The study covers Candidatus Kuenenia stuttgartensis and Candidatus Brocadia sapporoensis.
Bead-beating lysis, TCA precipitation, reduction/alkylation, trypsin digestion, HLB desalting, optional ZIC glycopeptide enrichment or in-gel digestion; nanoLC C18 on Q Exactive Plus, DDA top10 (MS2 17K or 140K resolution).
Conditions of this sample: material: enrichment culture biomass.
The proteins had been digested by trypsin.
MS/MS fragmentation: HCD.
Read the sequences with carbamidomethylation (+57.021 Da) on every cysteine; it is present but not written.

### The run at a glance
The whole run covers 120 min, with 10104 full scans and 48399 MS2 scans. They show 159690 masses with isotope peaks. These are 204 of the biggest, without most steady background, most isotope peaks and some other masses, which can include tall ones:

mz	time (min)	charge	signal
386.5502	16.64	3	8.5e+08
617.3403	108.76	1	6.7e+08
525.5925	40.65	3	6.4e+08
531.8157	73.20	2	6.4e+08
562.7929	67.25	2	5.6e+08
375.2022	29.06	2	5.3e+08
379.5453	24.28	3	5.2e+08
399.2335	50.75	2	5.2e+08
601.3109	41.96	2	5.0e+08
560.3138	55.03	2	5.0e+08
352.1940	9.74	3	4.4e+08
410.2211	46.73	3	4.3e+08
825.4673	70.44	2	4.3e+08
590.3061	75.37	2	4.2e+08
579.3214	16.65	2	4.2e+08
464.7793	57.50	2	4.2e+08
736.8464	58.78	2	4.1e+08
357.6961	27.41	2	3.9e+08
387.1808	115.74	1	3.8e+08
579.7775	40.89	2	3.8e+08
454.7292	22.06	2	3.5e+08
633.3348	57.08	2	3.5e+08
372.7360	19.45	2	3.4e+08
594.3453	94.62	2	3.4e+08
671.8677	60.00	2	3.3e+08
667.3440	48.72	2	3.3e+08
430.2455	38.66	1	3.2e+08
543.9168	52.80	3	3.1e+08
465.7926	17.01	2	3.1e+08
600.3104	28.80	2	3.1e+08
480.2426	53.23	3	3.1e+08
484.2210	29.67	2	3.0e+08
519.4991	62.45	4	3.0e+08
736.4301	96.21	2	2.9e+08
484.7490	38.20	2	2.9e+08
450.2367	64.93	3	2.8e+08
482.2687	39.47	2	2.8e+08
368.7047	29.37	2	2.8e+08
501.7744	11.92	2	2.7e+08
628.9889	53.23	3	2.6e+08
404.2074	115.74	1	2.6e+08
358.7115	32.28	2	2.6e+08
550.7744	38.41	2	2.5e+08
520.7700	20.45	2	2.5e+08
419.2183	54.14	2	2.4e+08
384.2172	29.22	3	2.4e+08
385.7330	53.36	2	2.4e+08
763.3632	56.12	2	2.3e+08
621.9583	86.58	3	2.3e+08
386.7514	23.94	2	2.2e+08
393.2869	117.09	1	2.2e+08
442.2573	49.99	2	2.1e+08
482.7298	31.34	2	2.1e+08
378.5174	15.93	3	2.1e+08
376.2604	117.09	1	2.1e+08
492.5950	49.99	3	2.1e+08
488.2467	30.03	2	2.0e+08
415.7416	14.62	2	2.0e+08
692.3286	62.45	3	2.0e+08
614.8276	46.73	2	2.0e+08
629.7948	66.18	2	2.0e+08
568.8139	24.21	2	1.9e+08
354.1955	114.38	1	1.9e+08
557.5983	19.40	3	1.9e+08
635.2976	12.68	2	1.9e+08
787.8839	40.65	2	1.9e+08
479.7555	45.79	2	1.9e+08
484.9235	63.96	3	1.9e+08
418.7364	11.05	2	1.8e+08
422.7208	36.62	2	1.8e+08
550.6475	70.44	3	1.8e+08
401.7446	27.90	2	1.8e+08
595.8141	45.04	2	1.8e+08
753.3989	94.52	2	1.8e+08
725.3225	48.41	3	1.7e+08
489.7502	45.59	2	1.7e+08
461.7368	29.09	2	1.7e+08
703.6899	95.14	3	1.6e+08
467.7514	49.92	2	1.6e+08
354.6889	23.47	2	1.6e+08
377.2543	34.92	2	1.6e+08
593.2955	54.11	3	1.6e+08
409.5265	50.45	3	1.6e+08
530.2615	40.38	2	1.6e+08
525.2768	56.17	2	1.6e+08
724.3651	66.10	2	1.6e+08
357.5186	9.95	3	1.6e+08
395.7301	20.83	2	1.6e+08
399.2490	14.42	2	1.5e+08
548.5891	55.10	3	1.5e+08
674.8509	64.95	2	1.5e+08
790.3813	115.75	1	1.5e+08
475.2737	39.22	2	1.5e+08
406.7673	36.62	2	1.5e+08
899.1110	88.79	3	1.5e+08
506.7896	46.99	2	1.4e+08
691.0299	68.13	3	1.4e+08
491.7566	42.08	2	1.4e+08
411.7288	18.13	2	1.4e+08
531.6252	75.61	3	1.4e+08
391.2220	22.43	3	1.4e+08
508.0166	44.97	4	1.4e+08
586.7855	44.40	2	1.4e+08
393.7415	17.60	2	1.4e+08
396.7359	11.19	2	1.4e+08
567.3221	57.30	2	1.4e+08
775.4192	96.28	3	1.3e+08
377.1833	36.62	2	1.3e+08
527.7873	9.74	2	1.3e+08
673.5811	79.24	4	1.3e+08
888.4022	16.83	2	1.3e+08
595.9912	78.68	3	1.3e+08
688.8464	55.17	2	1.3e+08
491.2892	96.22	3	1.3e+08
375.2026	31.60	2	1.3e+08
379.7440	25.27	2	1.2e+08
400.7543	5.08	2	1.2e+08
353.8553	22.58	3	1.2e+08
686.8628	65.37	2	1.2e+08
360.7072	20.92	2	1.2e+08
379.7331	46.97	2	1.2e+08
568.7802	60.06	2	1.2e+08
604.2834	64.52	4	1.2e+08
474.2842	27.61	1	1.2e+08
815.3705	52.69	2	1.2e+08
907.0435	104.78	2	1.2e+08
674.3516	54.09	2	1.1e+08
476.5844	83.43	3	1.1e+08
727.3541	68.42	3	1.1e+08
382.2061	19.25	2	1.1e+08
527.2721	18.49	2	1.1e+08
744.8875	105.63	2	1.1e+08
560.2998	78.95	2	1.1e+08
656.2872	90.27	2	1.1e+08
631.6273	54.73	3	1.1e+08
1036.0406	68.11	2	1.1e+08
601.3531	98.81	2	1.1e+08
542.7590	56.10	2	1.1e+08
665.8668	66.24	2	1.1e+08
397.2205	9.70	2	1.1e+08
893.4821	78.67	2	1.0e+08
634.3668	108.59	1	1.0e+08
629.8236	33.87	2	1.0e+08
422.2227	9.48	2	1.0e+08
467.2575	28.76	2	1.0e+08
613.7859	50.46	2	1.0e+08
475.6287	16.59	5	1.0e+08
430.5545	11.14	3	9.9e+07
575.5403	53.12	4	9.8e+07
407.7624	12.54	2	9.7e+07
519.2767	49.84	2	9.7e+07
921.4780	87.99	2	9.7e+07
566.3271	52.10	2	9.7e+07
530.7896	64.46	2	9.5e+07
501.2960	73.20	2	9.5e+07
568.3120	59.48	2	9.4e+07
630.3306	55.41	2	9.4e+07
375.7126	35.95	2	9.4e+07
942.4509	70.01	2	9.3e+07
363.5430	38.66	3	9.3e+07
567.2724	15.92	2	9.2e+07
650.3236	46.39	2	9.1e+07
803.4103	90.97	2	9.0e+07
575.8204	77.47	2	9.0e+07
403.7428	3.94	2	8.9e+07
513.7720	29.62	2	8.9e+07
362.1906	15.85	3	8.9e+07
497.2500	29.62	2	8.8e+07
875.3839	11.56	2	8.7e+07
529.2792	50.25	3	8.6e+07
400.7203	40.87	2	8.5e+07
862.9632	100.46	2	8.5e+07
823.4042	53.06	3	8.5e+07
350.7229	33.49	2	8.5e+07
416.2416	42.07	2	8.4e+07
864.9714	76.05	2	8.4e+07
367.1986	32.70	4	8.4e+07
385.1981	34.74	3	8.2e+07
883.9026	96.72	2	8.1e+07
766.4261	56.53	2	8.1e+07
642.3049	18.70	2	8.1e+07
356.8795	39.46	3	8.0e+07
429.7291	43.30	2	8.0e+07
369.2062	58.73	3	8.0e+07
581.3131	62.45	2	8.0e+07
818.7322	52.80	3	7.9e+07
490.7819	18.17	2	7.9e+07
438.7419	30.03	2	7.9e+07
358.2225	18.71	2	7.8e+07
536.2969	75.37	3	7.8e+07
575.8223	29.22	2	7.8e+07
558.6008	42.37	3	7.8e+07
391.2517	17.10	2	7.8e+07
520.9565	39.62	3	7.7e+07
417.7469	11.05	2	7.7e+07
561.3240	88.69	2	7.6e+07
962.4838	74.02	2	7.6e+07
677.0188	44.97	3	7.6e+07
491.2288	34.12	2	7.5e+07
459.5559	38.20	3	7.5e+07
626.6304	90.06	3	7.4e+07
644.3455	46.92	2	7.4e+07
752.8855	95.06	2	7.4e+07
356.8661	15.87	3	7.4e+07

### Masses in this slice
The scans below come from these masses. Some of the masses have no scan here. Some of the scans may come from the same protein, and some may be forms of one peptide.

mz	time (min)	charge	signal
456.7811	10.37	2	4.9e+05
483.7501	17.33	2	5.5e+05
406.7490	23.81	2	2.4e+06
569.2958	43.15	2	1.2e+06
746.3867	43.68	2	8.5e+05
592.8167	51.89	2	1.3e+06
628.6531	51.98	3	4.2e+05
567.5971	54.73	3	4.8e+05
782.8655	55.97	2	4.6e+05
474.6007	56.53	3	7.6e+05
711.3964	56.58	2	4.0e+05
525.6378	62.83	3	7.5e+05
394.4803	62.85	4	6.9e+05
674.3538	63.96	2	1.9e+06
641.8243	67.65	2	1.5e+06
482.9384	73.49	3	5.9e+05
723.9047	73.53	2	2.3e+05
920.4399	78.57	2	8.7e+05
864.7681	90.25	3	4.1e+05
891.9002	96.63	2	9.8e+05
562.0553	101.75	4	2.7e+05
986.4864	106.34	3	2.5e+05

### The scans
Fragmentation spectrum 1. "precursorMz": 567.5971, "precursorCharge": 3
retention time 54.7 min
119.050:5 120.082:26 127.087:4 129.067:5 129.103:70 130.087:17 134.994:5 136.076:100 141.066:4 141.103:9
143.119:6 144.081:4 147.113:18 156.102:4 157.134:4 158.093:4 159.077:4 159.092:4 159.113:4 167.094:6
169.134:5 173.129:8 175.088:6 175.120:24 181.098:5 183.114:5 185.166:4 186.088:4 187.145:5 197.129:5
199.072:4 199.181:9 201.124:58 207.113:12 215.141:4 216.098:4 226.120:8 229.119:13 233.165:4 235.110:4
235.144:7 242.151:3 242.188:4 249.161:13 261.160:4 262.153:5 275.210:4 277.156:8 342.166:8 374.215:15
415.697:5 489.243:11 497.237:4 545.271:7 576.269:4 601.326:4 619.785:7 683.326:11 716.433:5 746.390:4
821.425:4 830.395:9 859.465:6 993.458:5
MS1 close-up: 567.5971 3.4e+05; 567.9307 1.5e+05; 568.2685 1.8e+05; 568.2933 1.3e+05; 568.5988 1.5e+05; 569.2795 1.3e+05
Best match: no peptide assigned

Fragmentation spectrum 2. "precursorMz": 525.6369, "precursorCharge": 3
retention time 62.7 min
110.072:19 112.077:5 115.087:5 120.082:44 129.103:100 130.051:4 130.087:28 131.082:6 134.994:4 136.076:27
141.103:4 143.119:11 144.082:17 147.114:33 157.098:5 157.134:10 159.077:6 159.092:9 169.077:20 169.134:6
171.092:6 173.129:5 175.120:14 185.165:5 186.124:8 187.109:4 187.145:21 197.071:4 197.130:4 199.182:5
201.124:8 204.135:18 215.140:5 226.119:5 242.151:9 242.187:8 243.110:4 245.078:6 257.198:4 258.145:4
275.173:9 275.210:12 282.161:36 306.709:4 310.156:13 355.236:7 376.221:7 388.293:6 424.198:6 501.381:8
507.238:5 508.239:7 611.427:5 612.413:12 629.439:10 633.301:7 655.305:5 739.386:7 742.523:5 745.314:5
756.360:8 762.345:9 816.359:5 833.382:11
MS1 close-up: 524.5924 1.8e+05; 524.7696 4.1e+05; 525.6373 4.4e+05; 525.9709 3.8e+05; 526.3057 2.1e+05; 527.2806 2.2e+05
Best match: KNQFDEAIQLLKK
Estimated confidence: 0.99
Protein: Uncharacterized protein (KsCSTR_19790, Q1Q2M4, Kuenenia stuttgartiensis)
Fragment annotation:
  129.10 y1-H2O
  120.08 imm(F)
  147.11 y1
  130.09 y1-NH3
  612.41 y5-NH3
  275.21 y2
  833.38 b7
  629.44 y5
  762.35 b6
  501.38 y4
  633.30 b5
  355.24 int IQL
  388.29 y3
  742.52 y6
  745.31 b6-NH3
  816.36 b7-NH3
  226.12 b2-NH3
  306.71 y5-NH3++
  257.20 y2-H2O

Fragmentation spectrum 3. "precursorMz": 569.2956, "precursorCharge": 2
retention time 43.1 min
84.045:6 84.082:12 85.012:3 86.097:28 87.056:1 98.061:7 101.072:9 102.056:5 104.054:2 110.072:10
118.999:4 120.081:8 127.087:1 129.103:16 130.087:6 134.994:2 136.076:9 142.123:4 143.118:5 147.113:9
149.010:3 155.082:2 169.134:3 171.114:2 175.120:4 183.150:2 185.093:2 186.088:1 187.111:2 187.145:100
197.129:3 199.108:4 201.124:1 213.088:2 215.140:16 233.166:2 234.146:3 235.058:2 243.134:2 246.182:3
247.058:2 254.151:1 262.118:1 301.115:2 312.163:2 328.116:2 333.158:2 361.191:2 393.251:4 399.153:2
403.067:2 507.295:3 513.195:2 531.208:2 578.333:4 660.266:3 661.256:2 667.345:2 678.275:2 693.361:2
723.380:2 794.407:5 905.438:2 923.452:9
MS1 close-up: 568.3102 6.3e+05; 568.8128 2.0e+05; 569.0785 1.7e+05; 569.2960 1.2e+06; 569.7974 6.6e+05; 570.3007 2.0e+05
Best match: TIETDANFVK
Estimated confidence: 0.99
Protein: Uncharacterized protein (KsCSTR_19790, Q1Q2M4, Kuenenia stuttgartiensis)
Fragment annotation:
  187.15 a2
  86.10 imm(L/I)
  129.10 y1-H2O
  215.14 b2
  84.08 imm(K-NH3)
  147.11 y1
  923.45 y8
  120.08 imm(F)
  84.05 imm(E-H2O)
  130.09 y1-NH3
  102.06 imm(E)
  794.41 y7
  578.33 y5
  393.25 y3
  246.18 y2
  197.13 b2-H2O
  507.30 y4
  905.44 y8-H2O
  693.36 y6
  301.12 int DAN
  243.13 int IE
  333.16 int ANF
  361.19 int NFV
  186.09 int AN
  262.12 int NF
  87.06 imm(N)

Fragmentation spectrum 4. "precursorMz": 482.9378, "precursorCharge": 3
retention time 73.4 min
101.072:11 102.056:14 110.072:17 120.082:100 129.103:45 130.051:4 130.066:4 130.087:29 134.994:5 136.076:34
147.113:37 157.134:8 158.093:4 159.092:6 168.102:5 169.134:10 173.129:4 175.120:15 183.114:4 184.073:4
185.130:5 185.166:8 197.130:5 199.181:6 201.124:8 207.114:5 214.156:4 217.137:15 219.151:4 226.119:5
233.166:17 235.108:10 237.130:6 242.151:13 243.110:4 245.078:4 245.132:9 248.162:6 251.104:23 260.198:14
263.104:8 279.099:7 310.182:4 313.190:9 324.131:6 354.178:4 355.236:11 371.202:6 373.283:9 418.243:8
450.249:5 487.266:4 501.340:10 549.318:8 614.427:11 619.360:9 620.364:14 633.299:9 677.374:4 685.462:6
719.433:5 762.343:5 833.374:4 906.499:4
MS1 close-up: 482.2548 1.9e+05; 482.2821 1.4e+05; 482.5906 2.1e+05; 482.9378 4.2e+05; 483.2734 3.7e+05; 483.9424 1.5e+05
Relative to scan 2, the neutral mass is about 128.10 Da lighter. Shared peaks include scan 2's b5, b6, b7 and y1. Moved by the same mass: scan 2's y3 to 260.20 (y2 here), y4 to 373.28 (y3 here), y5 to 501.34 (y4 here), y6 to 614.43 (y5 here).
Best match: KNQFDEAIQLLK
Estimated confidence: 0.99
Protein: Uncharacterized protein (KsCSTR_19790, Q1Q2M4, Kuenenia stuttgartiensis)
Fragment annotation:
  120.08 imm(F)
  129.10 y1-H2O
  147.11 y1
  130.09 y1-NH3
  102.06 imm(E)
  260.20 y2
  614.43 y5
  101.07 imm(Q)
  355.24 int IQL
  501.34 y4
  633.30 b5
  373.28 y3
  313.19 int AIQ
  685.46 y6
  371.20 b3
  226.12 b2-NH3
  762.34 b6
  354.18 b3-NH3
  833.37 b7

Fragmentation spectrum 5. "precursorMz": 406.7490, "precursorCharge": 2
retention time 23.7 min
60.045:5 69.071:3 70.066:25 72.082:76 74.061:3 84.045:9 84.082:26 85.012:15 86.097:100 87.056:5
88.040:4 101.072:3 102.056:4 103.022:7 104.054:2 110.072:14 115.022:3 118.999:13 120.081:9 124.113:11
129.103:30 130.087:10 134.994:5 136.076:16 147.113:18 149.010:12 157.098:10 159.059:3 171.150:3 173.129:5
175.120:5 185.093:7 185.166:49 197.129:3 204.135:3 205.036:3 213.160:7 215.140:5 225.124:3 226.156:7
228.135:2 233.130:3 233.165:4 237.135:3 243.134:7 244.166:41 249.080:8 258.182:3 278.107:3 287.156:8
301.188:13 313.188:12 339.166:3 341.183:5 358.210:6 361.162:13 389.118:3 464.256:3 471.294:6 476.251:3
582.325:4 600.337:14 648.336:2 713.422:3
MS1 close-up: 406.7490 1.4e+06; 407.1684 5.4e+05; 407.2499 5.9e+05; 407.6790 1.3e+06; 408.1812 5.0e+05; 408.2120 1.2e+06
Best match: VIELNPK
Estimated confidence: 0.99
Protein: Uncharacterized protein (KsCSTR_19790, Q1Q2M4, Kuenenia stuttgartiensis)
Fragment annotation:
  86.10 imm(L/I)
  72.08 imm(V)
  185.17 a2
  244.17 y2
  129.10 y1-H2O
  84.08 imm(K-NH3)
  70.07 imm(P)
  147.11 y1
  600.34 y5
  130.09 y1-NH3
  84.05 imm(E-H2O)
  226.16 y2-H2O
  213.16 b2
  243.13 int IE
  358.21 y3
  471.29 y4
  341.18 y3-NH3
  87.06 imm(N)
  215.14 int IE-CO
  582.33 y5-H2O
  102.06 imm(E)
  713.42 y6
  225.12 int IE-H2O
  228.14 int LN

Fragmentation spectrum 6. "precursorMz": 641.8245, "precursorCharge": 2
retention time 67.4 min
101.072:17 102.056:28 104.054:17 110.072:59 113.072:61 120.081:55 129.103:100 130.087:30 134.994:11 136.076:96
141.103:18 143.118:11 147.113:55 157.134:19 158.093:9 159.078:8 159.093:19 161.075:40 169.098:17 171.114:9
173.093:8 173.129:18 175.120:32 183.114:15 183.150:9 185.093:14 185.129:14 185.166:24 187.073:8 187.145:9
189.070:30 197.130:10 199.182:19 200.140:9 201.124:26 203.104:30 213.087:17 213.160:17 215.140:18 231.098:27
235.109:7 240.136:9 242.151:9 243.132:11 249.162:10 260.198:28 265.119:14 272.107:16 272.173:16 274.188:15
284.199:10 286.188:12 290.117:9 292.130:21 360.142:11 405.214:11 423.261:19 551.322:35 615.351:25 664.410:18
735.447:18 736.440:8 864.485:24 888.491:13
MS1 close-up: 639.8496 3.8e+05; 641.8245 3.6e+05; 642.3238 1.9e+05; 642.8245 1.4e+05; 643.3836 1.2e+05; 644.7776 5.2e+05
Best match: GMTEEAIGAYIK
Estimated confidence: 0.99
Protein: Uncharacterized protein (KsCSTR_19790, Q1Q2M4, Kuenenia stuttgartiensis)
Fragment annotation:
  129.10 y1-H2O
  136.08 imm(Y)
  147.11 y1
  161.08 a2
  551.32 y5
  189.07 b2
  130.09 y1-NH3
  102.06 imm(E)
  260.20 y2
  864.49 y8
  292.13 int GAY
  423.26 y3
  664.41 y6
  735.45 y7
  104.05 imm(M)
  272.11 b3-H2O
  405.21 int IGAY
  360.14 int TEE
  290.12 b3
  242.15 int AIG

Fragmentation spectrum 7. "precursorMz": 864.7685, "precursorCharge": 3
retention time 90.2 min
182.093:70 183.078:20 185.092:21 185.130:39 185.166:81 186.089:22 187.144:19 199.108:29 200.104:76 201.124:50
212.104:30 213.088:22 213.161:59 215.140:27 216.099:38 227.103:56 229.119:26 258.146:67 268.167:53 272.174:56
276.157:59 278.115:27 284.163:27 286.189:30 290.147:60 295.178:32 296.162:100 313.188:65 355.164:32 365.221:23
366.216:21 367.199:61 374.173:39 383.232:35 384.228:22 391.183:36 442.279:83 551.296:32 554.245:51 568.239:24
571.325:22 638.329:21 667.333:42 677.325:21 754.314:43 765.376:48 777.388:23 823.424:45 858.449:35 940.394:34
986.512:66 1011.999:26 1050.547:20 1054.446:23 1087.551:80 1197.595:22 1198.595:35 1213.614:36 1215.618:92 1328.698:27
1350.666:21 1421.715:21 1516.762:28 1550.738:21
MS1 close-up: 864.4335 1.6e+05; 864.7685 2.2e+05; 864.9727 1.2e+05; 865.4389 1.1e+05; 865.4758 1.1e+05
Best match: QAIAANPEFVEAHYNLGVLYDEK picked at isotope +1
Estimated confidence: 0.99
Protein: Uncharacterized protein (KsCSTR_19790, Q1Q2M4, Kuenenia stuttgartiensis)
Fragment annotation:
  296.16 b3-NH3
  200.10 b2
  182.09 b2-H2O
  258.15 y2-H2O
  313.19 b3
  367.20 b4-NH3
  276.16 y2
  554.25 y4
  823.42 y7
  667.33 y5
  374.17 int PEF
  1213.61 y10
  391.18 y3
  551.30 b6-H2O
  295.18 b3-H2O
  1012.00 y17++
  777.39 b8-H2O
  384.23 b4
  366.22 b4-H2O
  1421.72 y12
  1550.74 y13
  1350.67 y11
  1050.55 y9
  183.08 b2-NH3

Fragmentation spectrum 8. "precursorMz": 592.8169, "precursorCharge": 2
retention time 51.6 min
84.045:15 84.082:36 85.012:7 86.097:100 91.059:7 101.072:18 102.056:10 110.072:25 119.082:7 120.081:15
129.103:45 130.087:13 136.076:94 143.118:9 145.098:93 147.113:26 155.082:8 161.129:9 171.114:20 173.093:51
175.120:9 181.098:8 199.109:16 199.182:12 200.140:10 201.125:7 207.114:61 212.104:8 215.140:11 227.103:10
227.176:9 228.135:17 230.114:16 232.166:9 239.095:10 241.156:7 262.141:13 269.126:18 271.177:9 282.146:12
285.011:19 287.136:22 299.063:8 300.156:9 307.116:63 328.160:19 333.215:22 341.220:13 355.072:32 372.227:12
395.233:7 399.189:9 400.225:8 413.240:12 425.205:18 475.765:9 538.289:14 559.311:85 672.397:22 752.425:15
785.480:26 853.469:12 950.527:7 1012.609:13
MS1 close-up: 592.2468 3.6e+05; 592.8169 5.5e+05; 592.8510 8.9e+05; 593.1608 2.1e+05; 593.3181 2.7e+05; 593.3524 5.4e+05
Best match: AYPTTIIYDK
Estimated confidence: 0.99
Protein: Thiol-disulfide oxidoreductase (resA, Q1PWK8, Kuenenia stuttgartiensis)
Fragment annotation:
  86.10 imm(L/I)
  136.08 imm(Y)
  207.11 a2
  129.10 y1-H2O
  84.08 imm(K-NH3)
  147.11 y1
  425.21 y3
  752.43 y6
  538.29 y4
  130.09 y1-NH3
  262.14 y2
  413.24 int PTTI
  853.47 y7
  282.15 int PTT-H2O
  300.16 int PTT
  475.77 y8++
  950.53 y8

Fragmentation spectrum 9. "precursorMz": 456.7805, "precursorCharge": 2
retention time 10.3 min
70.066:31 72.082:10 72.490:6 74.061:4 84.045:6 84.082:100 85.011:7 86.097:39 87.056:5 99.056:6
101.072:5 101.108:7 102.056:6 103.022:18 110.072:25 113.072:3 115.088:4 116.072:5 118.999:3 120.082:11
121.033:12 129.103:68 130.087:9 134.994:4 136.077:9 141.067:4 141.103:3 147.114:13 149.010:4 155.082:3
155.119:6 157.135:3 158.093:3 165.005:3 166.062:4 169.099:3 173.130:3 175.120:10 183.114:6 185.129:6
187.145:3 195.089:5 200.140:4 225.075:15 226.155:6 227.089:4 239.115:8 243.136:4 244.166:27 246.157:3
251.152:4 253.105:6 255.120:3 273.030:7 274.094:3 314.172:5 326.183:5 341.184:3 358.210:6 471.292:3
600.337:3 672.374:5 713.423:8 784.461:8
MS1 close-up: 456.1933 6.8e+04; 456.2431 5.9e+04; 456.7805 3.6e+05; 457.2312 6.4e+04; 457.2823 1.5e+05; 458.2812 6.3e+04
Best match: KALEINPK
Estimated confidence: 0.98
Protein: Uncharacterized protein (KsCSTR_19790, Q1Q2M4, Kuenenia stuttgartiensis)
Fragment annotation:
  84.08 imm(K-NH3)
  129.10 y1-H2O
  86.10 imm(L/I)
  70.07 imm(P)
  244.17 y2
  147.11 y1
  130.09 y1-NH3
  713.42 y6
  784.46 y7
  101.11 a1
  358.21 y3
  226.16 y2-H2O
  102.06 imm(E)
  84.05 imm(E-H2O)
  183.11 b2-NH3
  87.06 imm(N)
  314.17 int ALE
  200.14 b2
  600.34 y5
  471.29 y4
  341.18 y3-NH3

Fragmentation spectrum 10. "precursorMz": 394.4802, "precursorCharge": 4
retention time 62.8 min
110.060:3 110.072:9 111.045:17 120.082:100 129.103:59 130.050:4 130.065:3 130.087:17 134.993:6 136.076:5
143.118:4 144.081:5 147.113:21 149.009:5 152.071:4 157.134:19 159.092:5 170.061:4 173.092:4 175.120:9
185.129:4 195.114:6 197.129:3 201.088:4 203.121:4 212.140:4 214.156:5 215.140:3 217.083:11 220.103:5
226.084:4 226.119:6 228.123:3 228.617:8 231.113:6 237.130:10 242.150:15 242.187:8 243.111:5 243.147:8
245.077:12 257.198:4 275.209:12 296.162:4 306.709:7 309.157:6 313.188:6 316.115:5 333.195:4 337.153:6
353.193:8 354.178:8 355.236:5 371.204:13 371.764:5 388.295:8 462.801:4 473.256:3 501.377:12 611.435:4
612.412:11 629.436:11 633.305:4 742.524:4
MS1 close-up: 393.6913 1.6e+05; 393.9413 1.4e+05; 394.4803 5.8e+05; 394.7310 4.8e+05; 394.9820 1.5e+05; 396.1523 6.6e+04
Same neutral mass as scan 2, at another charge and at about the same time. The peaks in common include scan 2's b5, y1, y2, y3, y4, y5 and y6.
Best match: KNQFDEAIQLLKK
Estimated confidence: 0.99
Protein: Uncharacterized protein (KsCSTR_19790, Q1Q2M4, Kuenenia stuttgartiensis)
Fragment annotation:
  120.08 imm(F)
  129.10 y1-H2O
  147.11 y1
  157.13 int AI-CO
  130.09 y1-NH3
  242.15 int IQ
  371.20 b3
  275.21 y2
  501.38 y4
  245.08 int DE
  629.44 y5
  217.08 int DE-CO
  612.41 y5-NH3
  353.19 b3-H2O
  243.15 b2
  388.30 y3
  242.19 int LK
  354.18 b3-NH3
  306.71 y5-NH3++
  313.19 int AIQ
  226.12 b2-NH3
  243.11 int NQ
  355.24 int IQL
  371.76 y6++
  316.12 int DEA
  214.16 int IQ-CO
  185.13 int AI
  257.20 y2-H2O
  742.52 y6
  201.09 int EA
  462.80 y8-H2O++
  633.31 b5
  173.09 int EA-CO

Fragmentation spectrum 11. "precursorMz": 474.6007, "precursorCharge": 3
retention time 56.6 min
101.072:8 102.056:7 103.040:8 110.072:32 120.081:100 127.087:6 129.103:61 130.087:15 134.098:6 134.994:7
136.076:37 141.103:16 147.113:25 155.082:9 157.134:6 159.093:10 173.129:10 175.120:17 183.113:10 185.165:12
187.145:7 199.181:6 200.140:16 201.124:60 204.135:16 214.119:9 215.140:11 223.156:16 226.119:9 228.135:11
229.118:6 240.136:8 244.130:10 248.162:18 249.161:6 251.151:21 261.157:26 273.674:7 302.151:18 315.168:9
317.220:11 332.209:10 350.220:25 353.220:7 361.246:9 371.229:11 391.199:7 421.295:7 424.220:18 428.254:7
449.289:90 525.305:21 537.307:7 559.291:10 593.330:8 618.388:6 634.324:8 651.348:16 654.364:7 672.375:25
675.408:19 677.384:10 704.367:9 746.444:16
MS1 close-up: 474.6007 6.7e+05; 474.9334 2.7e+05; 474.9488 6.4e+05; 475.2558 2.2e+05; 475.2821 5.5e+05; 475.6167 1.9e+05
Best match: KEIPGFVNLYNK
Estimated confidence: 0.99
Protein: Thiol-disulfide oxidoreductase (resA, Q1PWK8, Kuenenia stuttgartiensis)
Fragment annotation:
  120.08 imm(F)
  129.10 y1-H2O
  136.08 imm(Y)
  261.16 y2
  672.38 b6
  147.11 y1
  525.31 b5
  302.15 int PGF
  424.22 y3
  651.35 y5
  130.09 y1-NH3
  371.23 b3
  244.13 y2-NH3
  634.32 y5-NH3
  240.14 b2-H2O
  537.31 y4
  353.22 b3-H2O
  654.36 b6-H2O
  391.20 int NLY
  102.06 imm(E)
Apparently also in the isolation window: HIVVPMAGGSLITK (3+), giving y2 248.16, b2 251.15, b3 350.22, y3 361.25, b4 449.29, y6 618.39, y7 675.41, b6 677.38, y8 746.44

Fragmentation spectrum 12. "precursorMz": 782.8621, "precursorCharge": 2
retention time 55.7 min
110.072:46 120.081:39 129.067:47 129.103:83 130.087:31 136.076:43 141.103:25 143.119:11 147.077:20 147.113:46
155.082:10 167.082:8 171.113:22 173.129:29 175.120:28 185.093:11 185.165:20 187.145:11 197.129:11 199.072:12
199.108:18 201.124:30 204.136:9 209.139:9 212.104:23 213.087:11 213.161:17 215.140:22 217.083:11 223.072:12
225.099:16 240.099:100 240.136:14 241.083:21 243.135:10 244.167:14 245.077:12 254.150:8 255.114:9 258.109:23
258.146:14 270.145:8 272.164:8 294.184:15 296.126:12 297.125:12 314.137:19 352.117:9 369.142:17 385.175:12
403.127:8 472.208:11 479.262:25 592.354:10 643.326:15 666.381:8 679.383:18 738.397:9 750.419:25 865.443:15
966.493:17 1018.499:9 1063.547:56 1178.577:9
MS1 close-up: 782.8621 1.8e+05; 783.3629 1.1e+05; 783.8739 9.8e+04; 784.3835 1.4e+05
Best match: EQEDPTDASINAFK
Estimated confidence: 0.99
Protein: Uncharacterized protein (KsCSTR_19790, Q1Q2M4, Kuenenia stuttgartiensis)
Fragment annotation:
  240.10 b2-H2O
  129.10 y1-H2O
  1063.55 y10
  147.11 y1
  120.08 imm(F)
  130.09 y1-NH3
  479.26 y4
  750.42 y7
  258.11 b2
  241.08 b2-NH3
  314.14 int DPT
  679.38 y6
  966.49 y9
  369.14 b3-H2O
  294.18 y2
  865.44 y8
  385.18 int PTDA
  296.13 int DPT-H2O
  472.21 int PTDAS
  592.35 y5
  1178.58 y11
  254.15 int ASI-H2O
  272.16 int ASI

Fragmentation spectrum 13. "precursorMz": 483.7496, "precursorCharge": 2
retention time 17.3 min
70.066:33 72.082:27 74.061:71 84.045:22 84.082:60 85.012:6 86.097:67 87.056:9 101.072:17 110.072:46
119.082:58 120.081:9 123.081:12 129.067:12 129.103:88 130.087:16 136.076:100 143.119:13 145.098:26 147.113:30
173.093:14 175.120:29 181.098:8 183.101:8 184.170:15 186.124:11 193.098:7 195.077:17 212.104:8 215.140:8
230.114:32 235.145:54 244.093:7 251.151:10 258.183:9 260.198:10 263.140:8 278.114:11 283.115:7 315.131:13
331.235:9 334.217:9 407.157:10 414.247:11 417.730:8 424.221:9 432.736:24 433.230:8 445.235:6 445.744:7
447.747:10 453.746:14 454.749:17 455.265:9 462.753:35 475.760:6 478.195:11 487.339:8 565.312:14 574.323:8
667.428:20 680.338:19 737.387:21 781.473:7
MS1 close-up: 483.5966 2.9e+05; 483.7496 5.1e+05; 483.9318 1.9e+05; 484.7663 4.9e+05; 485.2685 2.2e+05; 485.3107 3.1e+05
Best match: TQYNEAIK
Estimated confidence: 0.99
Protein: Uncharacterized protein (KsCSTR_19790, Q1Q2M4, Kuenenia stuttgartiensis)
Fragment annotation:
  136.08 imm(Y)
  129.10 y1-H2O
  74.06 a1
  86.10 imm(L/I)
  84.08 imm(K-NH3)
  230.11 b2
  147.11 y1
  84.05 imm(E-H2O)
  737.39 y6
  101.07 imm(Q)
  130.09 y1-NH3
  315.13 int NEA
  478.20 int YNEA
  260.20 y2
  407.16 int YNE
  87.06 imm(N)
  331.24 y3
  424.22 y7-H2O++
  433.23 y7++
  574.32 y5
  212.10 b2-H2O

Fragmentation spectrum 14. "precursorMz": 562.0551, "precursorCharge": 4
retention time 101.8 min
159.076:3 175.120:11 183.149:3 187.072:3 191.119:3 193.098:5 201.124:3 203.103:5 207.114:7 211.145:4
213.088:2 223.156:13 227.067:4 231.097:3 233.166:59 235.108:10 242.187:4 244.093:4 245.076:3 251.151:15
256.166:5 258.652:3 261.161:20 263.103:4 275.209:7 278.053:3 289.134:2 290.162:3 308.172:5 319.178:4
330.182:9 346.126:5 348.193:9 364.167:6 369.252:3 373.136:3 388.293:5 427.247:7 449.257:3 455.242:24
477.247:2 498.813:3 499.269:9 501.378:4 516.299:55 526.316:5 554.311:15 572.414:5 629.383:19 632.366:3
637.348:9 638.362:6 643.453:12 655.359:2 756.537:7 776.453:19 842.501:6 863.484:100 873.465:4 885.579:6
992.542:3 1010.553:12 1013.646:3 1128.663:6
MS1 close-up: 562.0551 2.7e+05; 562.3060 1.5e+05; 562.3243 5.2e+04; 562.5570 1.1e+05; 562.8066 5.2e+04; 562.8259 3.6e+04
Best match: HIGFVTEDAFDQEIAALLKK
Estimated confidence: 0.99
Protein: Thiol-disulfide oxidoreductase (resA, Q1PWK8, Kuenenia stuttgartiensis)
Fragment annotation:
  455.24 b4
  554.31 b5
  251.15 b2
  223.16 a2
  643.45 y6
  637.35 b6-H2O
  756.54 y7
  275.21 y2
  427.25 a4
  885.58 y8
  1128.66 y10
  256.17 int IAA
  526.32 a5
  346.13 int TED
  572.41 y5
  388.29 y3
  308.17 b3
  319.18 b6-H2O++
  501.38 y4
  290.16 b3-H2O
  369.25 int IAAL
  1013.65 y9
  498.81 y9-NH3++
  373.14 int DQE
  655.36 b6
Apparently also in the isolation window: LFSFLPLMR (2+), giving y1 175.12, b2 261.16, b3 348.19, y4 516.30, y5 629.38, y6 776.45, y7 863.48, y8 1010.55

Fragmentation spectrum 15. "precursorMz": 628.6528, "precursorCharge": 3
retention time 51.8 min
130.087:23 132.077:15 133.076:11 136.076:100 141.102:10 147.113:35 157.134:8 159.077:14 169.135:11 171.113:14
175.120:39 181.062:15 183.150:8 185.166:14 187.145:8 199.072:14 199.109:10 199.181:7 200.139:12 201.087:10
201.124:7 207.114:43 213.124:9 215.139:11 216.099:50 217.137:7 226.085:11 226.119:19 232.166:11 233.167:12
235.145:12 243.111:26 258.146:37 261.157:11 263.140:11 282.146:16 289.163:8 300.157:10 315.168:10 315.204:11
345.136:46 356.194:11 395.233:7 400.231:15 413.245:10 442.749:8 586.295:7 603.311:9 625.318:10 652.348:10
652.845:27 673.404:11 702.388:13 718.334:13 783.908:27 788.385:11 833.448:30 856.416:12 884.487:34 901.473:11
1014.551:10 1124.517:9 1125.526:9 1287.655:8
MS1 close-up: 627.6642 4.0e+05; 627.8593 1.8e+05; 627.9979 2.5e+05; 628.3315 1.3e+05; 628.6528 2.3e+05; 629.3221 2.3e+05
Best match: AYPTTIIYDKN[+0.9840]GDVANK
Estimated confidence: 0.70
Protein: Thiol-disulfide oxidoreductase (resA, Q1PWK8, Kuenenia stuttgartiensis), if the peptide is right
Fragment annotation:
  136.08 imm(Y)
  207.11 a2
  147.11 y1
  130.09 y1-NH3
  282.15 int PTT-H2O
  718.33 y7
  261.16 y2
  315.17 y3-NH3
  300.16 int PTT
  1125.53 y10 iso1
  1124.52 y10
  603.31 y6

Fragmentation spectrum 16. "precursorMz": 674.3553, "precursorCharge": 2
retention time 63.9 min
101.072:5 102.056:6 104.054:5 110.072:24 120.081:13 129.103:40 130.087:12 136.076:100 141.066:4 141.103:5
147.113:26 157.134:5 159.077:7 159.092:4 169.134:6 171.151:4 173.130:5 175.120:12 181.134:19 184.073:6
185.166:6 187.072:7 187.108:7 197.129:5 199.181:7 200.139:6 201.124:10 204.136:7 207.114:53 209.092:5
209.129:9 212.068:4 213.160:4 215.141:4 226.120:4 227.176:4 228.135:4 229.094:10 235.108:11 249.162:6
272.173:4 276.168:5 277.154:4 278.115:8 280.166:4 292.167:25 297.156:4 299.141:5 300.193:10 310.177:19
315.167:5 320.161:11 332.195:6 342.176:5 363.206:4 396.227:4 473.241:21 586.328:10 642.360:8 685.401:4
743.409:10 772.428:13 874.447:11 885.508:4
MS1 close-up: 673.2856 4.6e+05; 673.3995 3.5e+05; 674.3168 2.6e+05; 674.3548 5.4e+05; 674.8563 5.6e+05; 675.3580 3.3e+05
Best match: AYNNLSVIYYK
Estimated confidence: 0.99
Protein: Uncharacterized protein (KsCSTR_19790, Q1Q2M4, Kuenenia stuttgartiensis)
Fragment annotation:
  136.08 imm(Y)
  207.11 a2
  129.10 y1-H2O
  147.11 y1
  292.17 y2-H2O
  473.24 y3
  310.18 y2
  772.43 y6
  130.09 y1-NH3
  235.11 b2
  300.19 int LSV
  586.33 y4
  315.17 int NLS
  342.18 int NNL
  297.16 int NLS-H2O
  685.40 y5
  885.51 y7

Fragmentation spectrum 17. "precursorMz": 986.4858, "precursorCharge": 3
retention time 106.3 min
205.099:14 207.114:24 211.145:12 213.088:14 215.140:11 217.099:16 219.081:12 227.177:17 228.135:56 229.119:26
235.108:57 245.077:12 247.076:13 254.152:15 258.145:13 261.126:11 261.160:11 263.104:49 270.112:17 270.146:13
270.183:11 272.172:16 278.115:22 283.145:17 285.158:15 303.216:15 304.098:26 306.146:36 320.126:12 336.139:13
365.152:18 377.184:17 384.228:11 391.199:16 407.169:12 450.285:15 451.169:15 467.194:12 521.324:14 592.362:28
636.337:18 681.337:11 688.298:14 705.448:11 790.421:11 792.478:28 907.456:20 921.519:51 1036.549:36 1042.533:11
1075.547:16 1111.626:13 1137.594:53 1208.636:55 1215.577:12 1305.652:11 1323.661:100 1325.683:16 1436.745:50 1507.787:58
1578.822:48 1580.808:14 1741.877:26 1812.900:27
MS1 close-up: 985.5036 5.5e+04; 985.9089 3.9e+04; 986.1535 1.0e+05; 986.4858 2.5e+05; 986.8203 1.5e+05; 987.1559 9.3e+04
Best match: FDMGFYNLGVAYAAIDATDESIAAFKR picked at isotope +1
Estimated confidence: 0.98
Protein: Uncharacterized protein (KsCSTR_19790, Q1Q2M4, Kuenenia stuttgartiensis)
Fragment annotation:
  1323.66 y12
  1507.79 y14
  235.11 a2
  228.14 int NL
  1208.64 y11
  1137.59 y10
  921.52 y8
  1436.75 y13
  263.10 b2
  1578.82 y15
  1036.55 y9
  306.15 int AYA
  592.36 y5
  792.48 y7
  1741.88 y16
  229.12 int ID
  304.10 int DMG
  278.12 int YN
  377.18 int AYAA
  391.20 int YNL
  303.22 y2
  450.29 y3
  285.16 int NLG
  451.17 b4
  205.10 int GF
  521.32 y4
  247.08 int DM
  336.14 int MGF
  245.08 int DE
  219.08 int DM-CO
  705.45 y6
  384.23 int NLGV
  270.18 int LGV
  1305.65 y12-H2O

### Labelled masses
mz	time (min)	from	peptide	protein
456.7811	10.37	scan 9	KALEINPK	Uncharacterized protein (Q1Q2M4)
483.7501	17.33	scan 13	TQYNEAIK	Uncharacterized protein (Q1Q2M4)
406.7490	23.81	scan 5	VIELNPK	Uncharacterized protein (Q1Q2M4)
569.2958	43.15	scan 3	TIETDANFVK	Uncharacterized protein (Q1Q2M4)
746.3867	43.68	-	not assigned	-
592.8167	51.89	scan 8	AYPTTIIYDK	resA
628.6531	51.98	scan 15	AYPTTIIYDKN[+0.9840]GDVANK (uncertain)	resA, if the peptide is right
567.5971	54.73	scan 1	not assigned	-
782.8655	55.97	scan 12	EQEDPTDASINAFK	Uncharacterized protein (Q1Q2M4)
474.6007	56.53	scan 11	KEIPGFVNLYNK	resA
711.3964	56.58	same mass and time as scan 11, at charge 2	KEIPGFVNLYNK	resA
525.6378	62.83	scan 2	KNQFDEAIQLLKK	Uncharacterized protein (Q1Q2M4)
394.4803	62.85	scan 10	KNQFDEAIQLLKK	Uncharacterized protein (Q1Q2M4)
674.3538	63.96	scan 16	AYNNLSVIYYK	Uncharacterized protein (Q1Q2M4)
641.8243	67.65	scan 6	GMTEEAIGAYIK	Uncharacterized protein (Q1Q2M4)
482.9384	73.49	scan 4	KNQFDEAIQLLK	Uncharacterized protein (Q1Q2M4)
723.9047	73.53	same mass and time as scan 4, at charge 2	KNQFDEAIQLLK	Uncharacterized protein (Q1Q2M4)
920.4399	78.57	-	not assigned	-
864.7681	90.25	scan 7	QAIAANPEFVEAHYNLGVLYDEK picked at isotope +1	Uncharacterized protein (Q1Q2M4)
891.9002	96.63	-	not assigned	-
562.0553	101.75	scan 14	HIGFVTEDAFDQEIAALLKK	resA
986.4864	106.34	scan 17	FDMGFYNLGVAYAAIDATDESIAAFKR picked at isotope +1	Uncharacterized protein (Q1Q2M4)

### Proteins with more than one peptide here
- Scans 2, 3, 4, 5, 6, 7, 9, 10, 12, 13, 16 and 17: 11 peptides of Uncharacterized protein (KsCSTR_19790, Q1Q2M4, Kuenenia stuttgartiensis). These scans cover residues 24-93, 129-136, 148-181 and 196-215 of its 234 residues.
- Scans 8, 11 and 14: 3 peptides of Thiol-disulfide oxidoreductase (resA, Q1PWK8, Kuenenia stuttgartiensis). These scans cover residues 65-76, 125-134 and 142-161 of its 161 residues. Scan 15 may belong here too.